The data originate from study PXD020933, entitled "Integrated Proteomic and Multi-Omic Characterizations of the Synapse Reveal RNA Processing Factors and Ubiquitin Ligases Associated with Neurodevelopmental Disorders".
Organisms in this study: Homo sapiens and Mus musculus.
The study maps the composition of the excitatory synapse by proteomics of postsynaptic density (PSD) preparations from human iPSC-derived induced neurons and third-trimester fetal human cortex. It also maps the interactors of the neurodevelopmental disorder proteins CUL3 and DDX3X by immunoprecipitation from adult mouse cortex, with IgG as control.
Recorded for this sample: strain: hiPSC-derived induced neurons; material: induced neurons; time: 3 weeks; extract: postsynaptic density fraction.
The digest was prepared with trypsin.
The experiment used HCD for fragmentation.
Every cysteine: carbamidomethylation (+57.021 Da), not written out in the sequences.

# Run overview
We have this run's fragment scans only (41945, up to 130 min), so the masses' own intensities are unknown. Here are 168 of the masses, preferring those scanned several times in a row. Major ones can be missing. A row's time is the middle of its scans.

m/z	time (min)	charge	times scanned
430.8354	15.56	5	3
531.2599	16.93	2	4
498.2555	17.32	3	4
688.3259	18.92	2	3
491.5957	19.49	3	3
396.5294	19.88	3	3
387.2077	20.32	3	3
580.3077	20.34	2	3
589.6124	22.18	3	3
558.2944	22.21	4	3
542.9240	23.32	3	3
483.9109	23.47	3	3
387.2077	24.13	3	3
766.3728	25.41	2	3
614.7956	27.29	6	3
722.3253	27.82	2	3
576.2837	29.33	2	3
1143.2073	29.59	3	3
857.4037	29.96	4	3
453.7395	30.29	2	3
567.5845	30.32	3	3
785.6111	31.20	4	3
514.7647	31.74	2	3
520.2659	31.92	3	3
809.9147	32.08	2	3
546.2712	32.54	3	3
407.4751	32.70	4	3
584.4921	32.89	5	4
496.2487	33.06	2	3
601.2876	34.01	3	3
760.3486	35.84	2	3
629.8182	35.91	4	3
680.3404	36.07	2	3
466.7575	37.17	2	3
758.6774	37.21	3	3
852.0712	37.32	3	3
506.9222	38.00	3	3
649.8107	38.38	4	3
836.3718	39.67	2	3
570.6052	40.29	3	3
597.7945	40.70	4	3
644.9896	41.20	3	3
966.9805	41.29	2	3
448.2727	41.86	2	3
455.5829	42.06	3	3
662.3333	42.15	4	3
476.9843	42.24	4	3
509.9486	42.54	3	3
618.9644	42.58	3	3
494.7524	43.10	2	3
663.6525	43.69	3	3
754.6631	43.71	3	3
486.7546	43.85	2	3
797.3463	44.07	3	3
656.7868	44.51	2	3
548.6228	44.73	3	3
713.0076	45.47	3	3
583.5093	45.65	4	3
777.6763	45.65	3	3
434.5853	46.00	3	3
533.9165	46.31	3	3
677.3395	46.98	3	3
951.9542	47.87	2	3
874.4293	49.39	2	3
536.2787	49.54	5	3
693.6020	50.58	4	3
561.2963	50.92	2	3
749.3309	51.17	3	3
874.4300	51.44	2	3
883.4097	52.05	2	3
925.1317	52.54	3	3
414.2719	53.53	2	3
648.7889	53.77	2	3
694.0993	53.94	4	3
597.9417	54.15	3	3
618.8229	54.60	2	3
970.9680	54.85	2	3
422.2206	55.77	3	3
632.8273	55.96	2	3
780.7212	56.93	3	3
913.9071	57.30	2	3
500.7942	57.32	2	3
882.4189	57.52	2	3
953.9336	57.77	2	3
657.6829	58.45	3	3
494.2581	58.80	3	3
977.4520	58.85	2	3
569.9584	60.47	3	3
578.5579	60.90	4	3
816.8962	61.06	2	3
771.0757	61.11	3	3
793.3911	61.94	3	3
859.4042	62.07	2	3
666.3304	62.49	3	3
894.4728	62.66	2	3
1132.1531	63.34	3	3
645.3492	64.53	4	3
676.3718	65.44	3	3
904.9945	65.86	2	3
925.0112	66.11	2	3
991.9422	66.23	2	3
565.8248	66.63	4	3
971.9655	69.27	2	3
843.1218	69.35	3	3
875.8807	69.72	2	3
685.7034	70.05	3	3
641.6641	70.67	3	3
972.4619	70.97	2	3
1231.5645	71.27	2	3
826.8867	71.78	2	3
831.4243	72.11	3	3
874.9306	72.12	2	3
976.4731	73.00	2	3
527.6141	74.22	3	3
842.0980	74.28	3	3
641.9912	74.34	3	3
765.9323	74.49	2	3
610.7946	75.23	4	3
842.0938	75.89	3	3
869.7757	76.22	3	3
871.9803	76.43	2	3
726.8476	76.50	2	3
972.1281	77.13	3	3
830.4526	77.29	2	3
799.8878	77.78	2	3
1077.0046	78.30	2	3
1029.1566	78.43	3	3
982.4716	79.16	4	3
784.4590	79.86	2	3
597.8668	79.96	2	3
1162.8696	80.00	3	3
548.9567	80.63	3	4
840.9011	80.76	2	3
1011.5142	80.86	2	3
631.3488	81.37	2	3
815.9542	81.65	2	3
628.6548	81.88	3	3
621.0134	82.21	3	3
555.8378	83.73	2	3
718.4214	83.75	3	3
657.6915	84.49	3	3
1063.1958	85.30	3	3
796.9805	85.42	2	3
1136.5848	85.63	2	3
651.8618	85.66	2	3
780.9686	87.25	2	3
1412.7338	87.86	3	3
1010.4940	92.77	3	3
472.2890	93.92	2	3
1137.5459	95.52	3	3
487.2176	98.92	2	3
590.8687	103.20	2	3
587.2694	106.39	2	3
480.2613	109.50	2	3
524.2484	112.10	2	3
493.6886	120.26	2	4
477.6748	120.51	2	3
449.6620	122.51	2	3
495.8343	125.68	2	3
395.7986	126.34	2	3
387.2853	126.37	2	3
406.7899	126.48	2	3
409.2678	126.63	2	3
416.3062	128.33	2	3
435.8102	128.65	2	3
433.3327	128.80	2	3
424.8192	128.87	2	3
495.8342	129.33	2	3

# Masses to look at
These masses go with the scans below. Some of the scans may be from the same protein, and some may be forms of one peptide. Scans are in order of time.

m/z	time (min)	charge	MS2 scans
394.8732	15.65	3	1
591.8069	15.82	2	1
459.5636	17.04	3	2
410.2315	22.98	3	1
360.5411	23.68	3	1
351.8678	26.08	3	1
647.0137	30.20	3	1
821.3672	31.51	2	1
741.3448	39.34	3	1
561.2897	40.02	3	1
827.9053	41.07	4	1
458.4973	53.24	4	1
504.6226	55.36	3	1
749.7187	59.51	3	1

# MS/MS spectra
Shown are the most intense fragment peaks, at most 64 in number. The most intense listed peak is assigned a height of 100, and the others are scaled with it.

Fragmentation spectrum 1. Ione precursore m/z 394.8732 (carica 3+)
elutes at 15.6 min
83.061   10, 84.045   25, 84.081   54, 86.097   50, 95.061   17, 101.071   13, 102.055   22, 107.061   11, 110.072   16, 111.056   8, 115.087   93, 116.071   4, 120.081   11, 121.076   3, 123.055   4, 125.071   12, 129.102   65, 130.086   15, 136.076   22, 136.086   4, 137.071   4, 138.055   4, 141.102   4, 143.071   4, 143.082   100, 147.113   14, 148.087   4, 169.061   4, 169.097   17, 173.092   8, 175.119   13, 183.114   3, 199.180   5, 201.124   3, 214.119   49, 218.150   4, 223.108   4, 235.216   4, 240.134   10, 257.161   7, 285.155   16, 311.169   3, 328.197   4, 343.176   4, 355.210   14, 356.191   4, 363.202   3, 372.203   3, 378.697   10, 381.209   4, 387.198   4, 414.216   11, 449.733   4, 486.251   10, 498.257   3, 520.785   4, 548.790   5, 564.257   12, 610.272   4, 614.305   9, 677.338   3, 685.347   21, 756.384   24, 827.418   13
Candidate: AAAAAAAAQMHAK
Match probability: 99%
Peak labels: b2 = 143.08; a2 = 115.09; y1-H2O = 129.10; immonium K-NH3 = 84.08; b3 = 214.12; immonium Q-NH3 = 84.05; y7 = 756.38; y6 = 685.35; b4 = 285.16; immonium H = 110.07; y1-NH3 = 130.09; y3 = 355.21; y1 = 147.11; y8 = 827.42; immonium Q = 101.07; b2-H2O = 125.07; y8++ = 414.22; y4 = 486.25; y7++ = 378.70; y5 = 614.31; a4 = 257.16; y9++ = 449.73; y2 = 218.15; b5 = 356.19; y6++ = 343.18; a5 = 328.20; y2-NH3 = 201.12

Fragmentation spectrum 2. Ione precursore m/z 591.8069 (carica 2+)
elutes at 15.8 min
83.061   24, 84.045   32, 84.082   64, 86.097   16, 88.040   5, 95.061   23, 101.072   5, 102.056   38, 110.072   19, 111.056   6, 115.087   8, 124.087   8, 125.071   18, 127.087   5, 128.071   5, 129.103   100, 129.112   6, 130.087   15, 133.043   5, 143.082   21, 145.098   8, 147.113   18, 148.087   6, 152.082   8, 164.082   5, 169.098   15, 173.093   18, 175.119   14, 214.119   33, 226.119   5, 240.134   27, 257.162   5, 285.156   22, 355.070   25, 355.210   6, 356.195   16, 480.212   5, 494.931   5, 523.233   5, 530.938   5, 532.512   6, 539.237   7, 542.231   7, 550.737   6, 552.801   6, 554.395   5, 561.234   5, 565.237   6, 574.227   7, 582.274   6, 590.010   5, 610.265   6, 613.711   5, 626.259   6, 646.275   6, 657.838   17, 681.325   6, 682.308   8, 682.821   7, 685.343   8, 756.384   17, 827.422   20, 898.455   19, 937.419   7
The same neutral mass as scan 1, in a different charge state and at about the same time. Shared peaks include that scan's b3, b4, b5, y1, y3, y6, y7 and y8.
Candidate: AAAAAAAAQMHAK
Match probability: 99%
Peak labels: y1-H2O = 129.10; immonium K-NH3 = 84.08; b3 = 214.12; immonium Q-NH3 = 84.05; b4 = 285.16; b2 = 143.08; y8 = 827.42; y9 = 898.46; immonium H = 110.07; b2-H2O = 125.07; y1 = 147.11; y7 = 756.38; b5 = 356.20; y1-NH3 = 130.09; a2 = 115.09; y6 = 685.34; y3 = 355.21; immonium Q = 101.07; a4 = 257.16

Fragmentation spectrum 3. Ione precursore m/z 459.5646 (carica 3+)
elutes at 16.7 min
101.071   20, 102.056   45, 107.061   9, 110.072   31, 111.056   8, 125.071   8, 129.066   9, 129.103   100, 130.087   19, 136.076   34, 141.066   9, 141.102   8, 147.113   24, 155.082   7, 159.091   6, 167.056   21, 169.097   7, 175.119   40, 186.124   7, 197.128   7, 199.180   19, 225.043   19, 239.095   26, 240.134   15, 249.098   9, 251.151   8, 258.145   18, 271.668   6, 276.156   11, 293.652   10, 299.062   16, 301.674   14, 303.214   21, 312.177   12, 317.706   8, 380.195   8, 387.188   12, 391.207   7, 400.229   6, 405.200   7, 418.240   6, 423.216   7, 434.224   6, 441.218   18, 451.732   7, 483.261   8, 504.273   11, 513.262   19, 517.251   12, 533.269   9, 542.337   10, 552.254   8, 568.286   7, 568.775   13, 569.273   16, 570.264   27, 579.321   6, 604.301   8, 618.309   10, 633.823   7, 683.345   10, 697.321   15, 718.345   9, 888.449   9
Candidate: LHHELENVEEK
Match probability: 99%
Peak labels: y1-H2O = 129.10; immonium E = 102.06; immonium H = 110.07; y1 = 147.11; y1-NH3 = 130.09; y2-H2O = 258.15; y3-H2O = 387.19; b4 = 517.25; y2 = 276.16; y4 = 504.27; y5 = 618.31; b6++ = 380.20; b2 = 251.15; y3 = 405.20

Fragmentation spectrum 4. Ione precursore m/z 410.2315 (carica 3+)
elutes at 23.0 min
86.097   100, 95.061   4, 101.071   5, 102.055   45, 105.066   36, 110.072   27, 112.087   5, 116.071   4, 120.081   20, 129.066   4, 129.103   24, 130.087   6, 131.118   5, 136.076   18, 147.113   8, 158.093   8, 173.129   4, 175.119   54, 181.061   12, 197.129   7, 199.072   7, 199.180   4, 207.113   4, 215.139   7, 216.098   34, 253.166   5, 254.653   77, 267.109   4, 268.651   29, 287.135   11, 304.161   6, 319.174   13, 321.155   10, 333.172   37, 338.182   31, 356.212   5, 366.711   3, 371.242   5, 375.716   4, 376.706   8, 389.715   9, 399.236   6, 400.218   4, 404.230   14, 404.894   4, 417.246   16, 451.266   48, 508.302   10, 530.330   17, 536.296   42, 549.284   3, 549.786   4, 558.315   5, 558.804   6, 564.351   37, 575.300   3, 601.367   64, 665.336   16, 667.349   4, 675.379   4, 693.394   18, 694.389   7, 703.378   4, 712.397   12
Candidate: IREHELLYR
Match probability: 99%
Peak labels: immonium L/I = 86.10; y1 = 175.12; y3 = 451.27; immonium E = 102.06; b4 = 536.30; b5++ = 333.17; y4 = 564.35; y2 = 338.18; b4++ = 268.65; immonium H = 110.07; immonium Y = 136.08; y5 = 693.39; b5 = 665.34; parent-H2O+++ = 404.23; a4 = 508.30; y2-NH3 = 321.16; b6++ = 389.72; y1-NH3 = 158.09; b3 = 399.24; a3 = 371.24; b2-NH3 = 253.17; immonium R-NH3 = 112.09; y5-H2O = 675.38; y8-NH3++ = 549.79; internal EH = 267.11

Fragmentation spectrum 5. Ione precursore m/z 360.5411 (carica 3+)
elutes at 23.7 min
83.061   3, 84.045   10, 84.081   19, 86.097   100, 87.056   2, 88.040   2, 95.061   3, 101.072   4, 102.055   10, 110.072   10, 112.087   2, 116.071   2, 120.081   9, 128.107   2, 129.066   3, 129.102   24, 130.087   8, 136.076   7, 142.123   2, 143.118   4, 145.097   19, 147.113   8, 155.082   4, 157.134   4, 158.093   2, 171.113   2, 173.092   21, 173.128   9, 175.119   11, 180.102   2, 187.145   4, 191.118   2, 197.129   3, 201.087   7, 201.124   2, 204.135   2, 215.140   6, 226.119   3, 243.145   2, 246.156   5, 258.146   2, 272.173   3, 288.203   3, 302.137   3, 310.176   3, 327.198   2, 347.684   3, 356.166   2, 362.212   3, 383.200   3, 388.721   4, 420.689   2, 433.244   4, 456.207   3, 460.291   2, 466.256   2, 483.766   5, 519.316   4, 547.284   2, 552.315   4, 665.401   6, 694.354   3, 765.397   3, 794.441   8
Candidate: ITAELNKYK
Match probability: 99%
Peak labels: immonium L/I = 86.10; y1-H2O = 129.10; internal TA = 173.09; immonium K-NH3 = 84.08; internal TA-CO = 145.10; immonium E-H2O = 84.05; immonium E = 102.06; y6 = 794.44; y1 = 147.11; y1-NH3 = 130.09; immonium Y = 136.08; internal AE = 201.09; y5 = 665.40; b2 = 215.14; y8++ = 483.77; a2 = 187.15; y7++ = 433.24; internal TA-H2O = 155.08; y6-H2O++ = 388.72; y4 = 552.32; b2-H2O = 197.13; y2 = 310.18; internal TAE = 302.14; immonium N = 87.06; internal NK = 243.15

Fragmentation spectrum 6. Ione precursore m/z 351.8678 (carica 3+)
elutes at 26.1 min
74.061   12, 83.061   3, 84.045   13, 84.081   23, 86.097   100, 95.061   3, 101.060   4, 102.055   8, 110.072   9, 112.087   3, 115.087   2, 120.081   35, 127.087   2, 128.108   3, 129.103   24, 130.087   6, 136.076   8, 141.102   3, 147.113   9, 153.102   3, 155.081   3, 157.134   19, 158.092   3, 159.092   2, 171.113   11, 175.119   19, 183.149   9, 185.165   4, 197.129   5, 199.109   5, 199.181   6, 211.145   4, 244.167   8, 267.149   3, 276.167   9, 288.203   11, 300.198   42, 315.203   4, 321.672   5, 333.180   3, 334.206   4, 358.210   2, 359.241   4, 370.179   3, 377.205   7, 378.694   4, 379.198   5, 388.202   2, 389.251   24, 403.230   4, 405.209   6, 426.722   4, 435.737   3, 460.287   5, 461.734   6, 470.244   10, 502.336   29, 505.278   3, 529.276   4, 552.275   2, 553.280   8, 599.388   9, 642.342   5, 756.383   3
Candidate: AIINHFNPK
Match probability: 99%
Peak labels: immonium L/I = 86.10; immonium F = 120.08; y1-H2O = 129.10; immonium K-NH3 = 84.08; a2 = 157.13; y1++ = 74.06; y1 = 147.11; immonium H = 110.07; y2 = 244.17; y1-NH3 = 130.09; y5 = 642.34; y5++ = 321.67; y6++ = 378.69; y7-NH3++ = 426.72; y6 = 756.38; y6-NH3++ = 370.18; y4 = 505.28; y3 = 358.21

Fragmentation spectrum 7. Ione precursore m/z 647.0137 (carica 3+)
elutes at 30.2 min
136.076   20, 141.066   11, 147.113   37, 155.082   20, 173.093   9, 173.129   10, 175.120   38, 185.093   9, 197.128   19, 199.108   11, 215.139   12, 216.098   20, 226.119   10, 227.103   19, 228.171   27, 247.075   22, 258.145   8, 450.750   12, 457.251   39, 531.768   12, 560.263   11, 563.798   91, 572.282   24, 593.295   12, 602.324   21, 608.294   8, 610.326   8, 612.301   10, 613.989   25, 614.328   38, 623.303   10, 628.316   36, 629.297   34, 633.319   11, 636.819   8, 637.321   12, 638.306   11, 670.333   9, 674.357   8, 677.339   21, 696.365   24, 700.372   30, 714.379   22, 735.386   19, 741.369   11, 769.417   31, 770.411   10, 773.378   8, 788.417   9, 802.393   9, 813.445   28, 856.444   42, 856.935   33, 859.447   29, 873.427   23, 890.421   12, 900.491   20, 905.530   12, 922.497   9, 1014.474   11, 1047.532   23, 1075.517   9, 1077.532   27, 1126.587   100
Candidate: VKDQGSVVPESLKDQGPR
Match probability: 99%
Peak labels: b11 = 1126.59; b11++ = 563.80; y16++ = 856.44; y4 = 457.25; y17+++ isotope = 614.33; y1 = 175.12; y6 = 700.37; b8 = 813.45; b2 = 228.17; y17+++ = 613.99; y5 = 572.28; b7-H2O = 696.37; b7 = 714.38; y8 = 900.49; y8++ = 450.75

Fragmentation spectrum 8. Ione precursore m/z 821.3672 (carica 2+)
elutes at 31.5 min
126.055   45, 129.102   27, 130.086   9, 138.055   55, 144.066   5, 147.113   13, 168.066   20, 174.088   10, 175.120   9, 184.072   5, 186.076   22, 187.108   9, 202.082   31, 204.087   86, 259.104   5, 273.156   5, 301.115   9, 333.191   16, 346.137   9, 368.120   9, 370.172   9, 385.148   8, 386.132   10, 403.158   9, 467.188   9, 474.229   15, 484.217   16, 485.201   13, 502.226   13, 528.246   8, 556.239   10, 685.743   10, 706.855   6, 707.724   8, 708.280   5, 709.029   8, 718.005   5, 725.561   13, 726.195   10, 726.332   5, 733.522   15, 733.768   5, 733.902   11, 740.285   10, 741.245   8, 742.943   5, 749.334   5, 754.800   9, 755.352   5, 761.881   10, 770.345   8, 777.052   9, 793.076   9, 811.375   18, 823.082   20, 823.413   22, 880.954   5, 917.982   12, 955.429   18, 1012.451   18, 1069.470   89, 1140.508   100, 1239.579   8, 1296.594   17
Candidate: NSGSGVAGGGSGGGGSYWK
Match probability: 99%
Peak labels: y13 = 1140.51; y12 = 1069.47; b2 = 202.08; y1-H2O = 129.10; y11 = 1012.45; y8 = 811.38; y10 = 955.43; y15 = 1296.59; b6-H2O = 484.22; y2 = 333.19; a6 = 474.23; b6-NH3 = 485.20; b6 = 502.23; y1 = 147.11; a2 = 174.09; b5-NH3 = 386.13; b7-NH3 = 556.24; b5 = 403.16; b4 = 346.14; y1-NH3 = 130.09; y14 = 1239.58; b5-H2O = 385.15; b3 = 259.10; b2-H2O = 184.07

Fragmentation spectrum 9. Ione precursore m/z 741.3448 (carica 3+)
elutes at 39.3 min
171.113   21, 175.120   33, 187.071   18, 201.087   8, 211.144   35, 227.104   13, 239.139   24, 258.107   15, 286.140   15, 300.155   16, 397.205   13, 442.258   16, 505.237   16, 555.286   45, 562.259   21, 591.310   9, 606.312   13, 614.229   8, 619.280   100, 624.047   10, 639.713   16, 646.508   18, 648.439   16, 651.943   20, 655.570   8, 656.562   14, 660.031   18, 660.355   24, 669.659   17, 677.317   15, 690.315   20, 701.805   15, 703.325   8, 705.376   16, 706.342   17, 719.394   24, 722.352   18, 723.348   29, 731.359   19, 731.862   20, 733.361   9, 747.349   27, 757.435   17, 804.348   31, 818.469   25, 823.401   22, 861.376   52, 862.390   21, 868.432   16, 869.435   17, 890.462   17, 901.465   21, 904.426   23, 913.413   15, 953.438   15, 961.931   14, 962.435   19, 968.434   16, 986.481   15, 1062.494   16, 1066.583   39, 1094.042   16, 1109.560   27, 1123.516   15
Candidate: LGEPPPLGEGGGGGGEGGGAGGGSGER
Match probability: 99%
Peak labels: y7 = 619.28; y11 = 861.38; y1 = 175.12; y10 = 804.35; b2 = 171.11; y6 = 562.26; y8 = 690.32; y24++ isotope = 962.44; b9 = 890.46; y5 = 505.24; b3 = 300.16; b11-H2O = 986.48; y23++ = 913.41; y24++ = 961.93; b4 = 397.21; b6 = 591.31

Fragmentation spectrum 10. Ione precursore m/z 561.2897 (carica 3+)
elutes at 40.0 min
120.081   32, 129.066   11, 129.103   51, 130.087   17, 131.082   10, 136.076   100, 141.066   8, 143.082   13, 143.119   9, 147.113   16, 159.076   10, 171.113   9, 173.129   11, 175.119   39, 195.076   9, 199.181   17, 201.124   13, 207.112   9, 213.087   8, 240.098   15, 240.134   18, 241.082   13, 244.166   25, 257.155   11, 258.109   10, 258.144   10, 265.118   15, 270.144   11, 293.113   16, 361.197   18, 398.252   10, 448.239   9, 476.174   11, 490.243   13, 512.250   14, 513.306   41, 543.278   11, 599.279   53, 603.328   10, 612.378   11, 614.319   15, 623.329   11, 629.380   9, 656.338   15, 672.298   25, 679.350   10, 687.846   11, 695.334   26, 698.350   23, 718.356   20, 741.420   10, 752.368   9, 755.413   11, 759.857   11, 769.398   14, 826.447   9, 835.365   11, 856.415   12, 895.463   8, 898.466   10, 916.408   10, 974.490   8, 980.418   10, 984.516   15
Candidate: QIREEVASAVSSSYR
Match probability: 99%
Peak labels: immonium Y = 136.08; y5 = 599.28; y1 = 175.12; y6 = 698.35; internal VAS-H2O = 240.13; b9 = 984.52; b5 = 656.34; y7 = 769.40; y4 = 512.25; y8 = 856.42; b6 = 755.41; internal VAS = 258.14; b3 = 398.25; y7-NH3 = 752.37; b7 = 826.45; b8-H2O++ = 448.24; b8-H2O = 895.46

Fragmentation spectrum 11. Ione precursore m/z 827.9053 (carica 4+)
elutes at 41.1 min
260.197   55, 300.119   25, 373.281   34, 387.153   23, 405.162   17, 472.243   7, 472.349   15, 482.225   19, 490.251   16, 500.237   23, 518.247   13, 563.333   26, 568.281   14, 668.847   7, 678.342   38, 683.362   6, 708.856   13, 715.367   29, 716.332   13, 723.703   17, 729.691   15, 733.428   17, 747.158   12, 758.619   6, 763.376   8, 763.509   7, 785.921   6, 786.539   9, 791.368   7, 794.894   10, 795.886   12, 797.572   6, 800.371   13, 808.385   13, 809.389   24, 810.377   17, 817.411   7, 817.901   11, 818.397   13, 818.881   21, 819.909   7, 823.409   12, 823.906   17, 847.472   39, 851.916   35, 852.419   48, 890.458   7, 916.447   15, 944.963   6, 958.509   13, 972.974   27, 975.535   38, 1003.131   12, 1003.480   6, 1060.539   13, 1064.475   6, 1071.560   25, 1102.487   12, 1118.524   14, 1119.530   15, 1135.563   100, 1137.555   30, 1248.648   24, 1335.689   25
Candidate: LGEPPPLGEGGGGGGEGGGAGGGSGEREGGAPQPPPPR with an M+3 precursor
Match probability: 60%
Peak labels: y18++ isotope = 852.42; y18++ = 851.92; y22++ = 972.97; y5 = 563.33; y17++ isotope = 823.91; y18+++ = 568.28; y17++ = 823.41; b27++ = 1102.49; y16++ = 794.89; b9 = 890.46

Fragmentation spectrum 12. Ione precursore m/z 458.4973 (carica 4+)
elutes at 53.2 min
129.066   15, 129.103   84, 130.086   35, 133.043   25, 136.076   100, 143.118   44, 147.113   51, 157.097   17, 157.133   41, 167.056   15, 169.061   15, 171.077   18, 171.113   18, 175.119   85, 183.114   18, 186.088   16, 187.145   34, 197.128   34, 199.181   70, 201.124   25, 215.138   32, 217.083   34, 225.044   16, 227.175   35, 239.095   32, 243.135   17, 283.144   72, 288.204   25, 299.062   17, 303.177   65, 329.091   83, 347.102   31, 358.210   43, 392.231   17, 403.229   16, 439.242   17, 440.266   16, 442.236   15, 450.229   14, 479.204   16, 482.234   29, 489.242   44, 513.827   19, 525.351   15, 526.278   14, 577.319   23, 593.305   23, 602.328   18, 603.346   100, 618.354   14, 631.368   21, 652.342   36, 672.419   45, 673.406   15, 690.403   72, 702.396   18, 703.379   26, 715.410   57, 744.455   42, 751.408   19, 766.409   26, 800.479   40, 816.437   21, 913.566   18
Candidate: EGCLQSELIQFHLKK with an M+1 precursor
Match probability: 99%
Peak labels: y1-H2O = 129.10; b3-H2O = 329.09; y1 = 147.11; y5 = 672.42; y6 = 800.48; y1-NH3 = 130.09; b3 = 347.10; immonium C(cam) = 133.04; y8++ = 513.83; y7 = 913.57; y6-NH3++ = 392.23; b2-H2O = 169.06; y4 = 525.35

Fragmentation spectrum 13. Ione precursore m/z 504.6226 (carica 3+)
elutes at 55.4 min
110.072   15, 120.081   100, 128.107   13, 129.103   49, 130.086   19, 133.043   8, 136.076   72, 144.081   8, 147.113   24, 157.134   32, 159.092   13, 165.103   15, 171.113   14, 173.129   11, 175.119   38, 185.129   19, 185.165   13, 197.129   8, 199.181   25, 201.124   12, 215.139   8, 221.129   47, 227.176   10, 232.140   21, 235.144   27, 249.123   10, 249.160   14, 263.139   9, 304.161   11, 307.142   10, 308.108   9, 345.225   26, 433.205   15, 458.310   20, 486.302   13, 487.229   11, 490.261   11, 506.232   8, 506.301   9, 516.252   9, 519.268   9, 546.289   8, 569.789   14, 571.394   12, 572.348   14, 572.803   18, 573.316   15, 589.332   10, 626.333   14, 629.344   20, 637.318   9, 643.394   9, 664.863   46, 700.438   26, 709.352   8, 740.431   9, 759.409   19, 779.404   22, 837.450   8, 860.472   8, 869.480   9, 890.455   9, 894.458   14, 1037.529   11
Candidate: LRLVEEEANILGR
Match probability: 90%
Peak labels: y1 = 175.12; y3 = 345.23; y2 = 232.14; y4 = 458.31; y5 = 572.35; b9-NH3 = 1037.53; y6 = 643.39; b7 = 869.48; b9-NH3++ = 519.27; b6 = 740.43

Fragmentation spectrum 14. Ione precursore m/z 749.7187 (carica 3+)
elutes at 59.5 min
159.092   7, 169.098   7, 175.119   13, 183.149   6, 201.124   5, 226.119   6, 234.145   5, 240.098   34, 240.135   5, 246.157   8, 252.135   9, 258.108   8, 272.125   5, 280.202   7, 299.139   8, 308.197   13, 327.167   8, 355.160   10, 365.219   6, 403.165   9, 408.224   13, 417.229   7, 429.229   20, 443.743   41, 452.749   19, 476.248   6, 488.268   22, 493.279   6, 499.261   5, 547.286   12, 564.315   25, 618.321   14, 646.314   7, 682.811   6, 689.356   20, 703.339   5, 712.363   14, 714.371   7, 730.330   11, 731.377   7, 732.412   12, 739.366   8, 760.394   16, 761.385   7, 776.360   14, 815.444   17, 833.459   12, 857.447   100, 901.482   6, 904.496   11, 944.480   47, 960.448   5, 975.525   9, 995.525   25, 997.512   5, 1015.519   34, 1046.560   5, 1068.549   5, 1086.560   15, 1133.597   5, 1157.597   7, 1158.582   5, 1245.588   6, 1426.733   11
Candidate: (+42.01)-SQPPIGGAAPATAAASPAAAATEAR
Match probability: 99%
Peak labels: y9 = 857.45; y10 = 944.48; b2-H2O = 240.10; y11 = 1015.52; y23++ = 995.53; y9++ = 429.23; y7 = 689.36; y8 = 760.39; y12 = 1086.56; y6 = 618.32; internal PPI = 308.20; y1 = 175.12; y5 = 547.29; y16 = 1426.73; b3 = 355.16; y2 = 246.16; b2 = 258.11; a3 = 327.17; internal AP = 169.10; y13 = 1157.60; internal QP = 226.12; y4 = 476.25; internal PPIGGA = 493.28; internal PPIG = 365.22; y11-H2O++ = 499.26; y11-H2O = 997.51; internal AAP = 240.14; y12-H2O = 1068.55

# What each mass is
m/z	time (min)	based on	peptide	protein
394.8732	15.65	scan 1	AAAAAAAAQMHAK	MTCL3
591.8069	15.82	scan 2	AAAAAAAAQMHAK	MTCL3
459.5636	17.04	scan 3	LHHELENVEEK	MTCL3
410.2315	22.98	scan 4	IREHELLYR	MTCL3
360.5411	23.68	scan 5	ITAELNKYK	MTCL3
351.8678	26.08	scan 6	AIINHFNPK	ARMH3
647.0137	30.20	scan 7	VKDQGSVVPESLKDQGPR	MAP6
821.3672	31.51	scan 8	NSGSGVAGGGSGGGGSYWK	MTCL3
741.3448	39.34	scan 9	LGEPPPLGEGGGGGGEGGGAGGGSGER	MTCL3
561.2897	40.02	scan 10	QIREEVASAVSSSYR	MAP6
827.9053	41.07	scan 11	LGEPPPLGEGGGGGGEGGGAGGGSGEREGGAPQPPPPR with an M+3 precursor (uncertain)	MTCL3, if the peptide is right
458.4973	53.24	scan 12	EGCLQSELIQFHLKK with an M+1 precursor	MTCL3
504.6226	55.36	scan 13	LRLVEEEANILGR	MTCL3
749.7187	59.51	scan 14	(+42.01)-SQPPIGGAAPATAAASPAAAATEAR	MTCL3

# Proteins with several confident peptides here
- Scans 1, 2, 3, 4, 5, 8, 9, 12, 13 and 14: 9 peptides of Microtubule cross-linking factor 3 (MTCL3, Q5TF21). These scans cover residues 2-26, 157-183, 233-266, 269-281, 451-461, 591-603, 673-681 and 865-873 of its 947 residues. Scan 11 may belong here too.
- Scans 7 and 10: 2 peptides of Microtubule-associated protein 6 (MAP6, Q96JE9). These scans cover residues 288-302 and 548-565 of its 813 residues.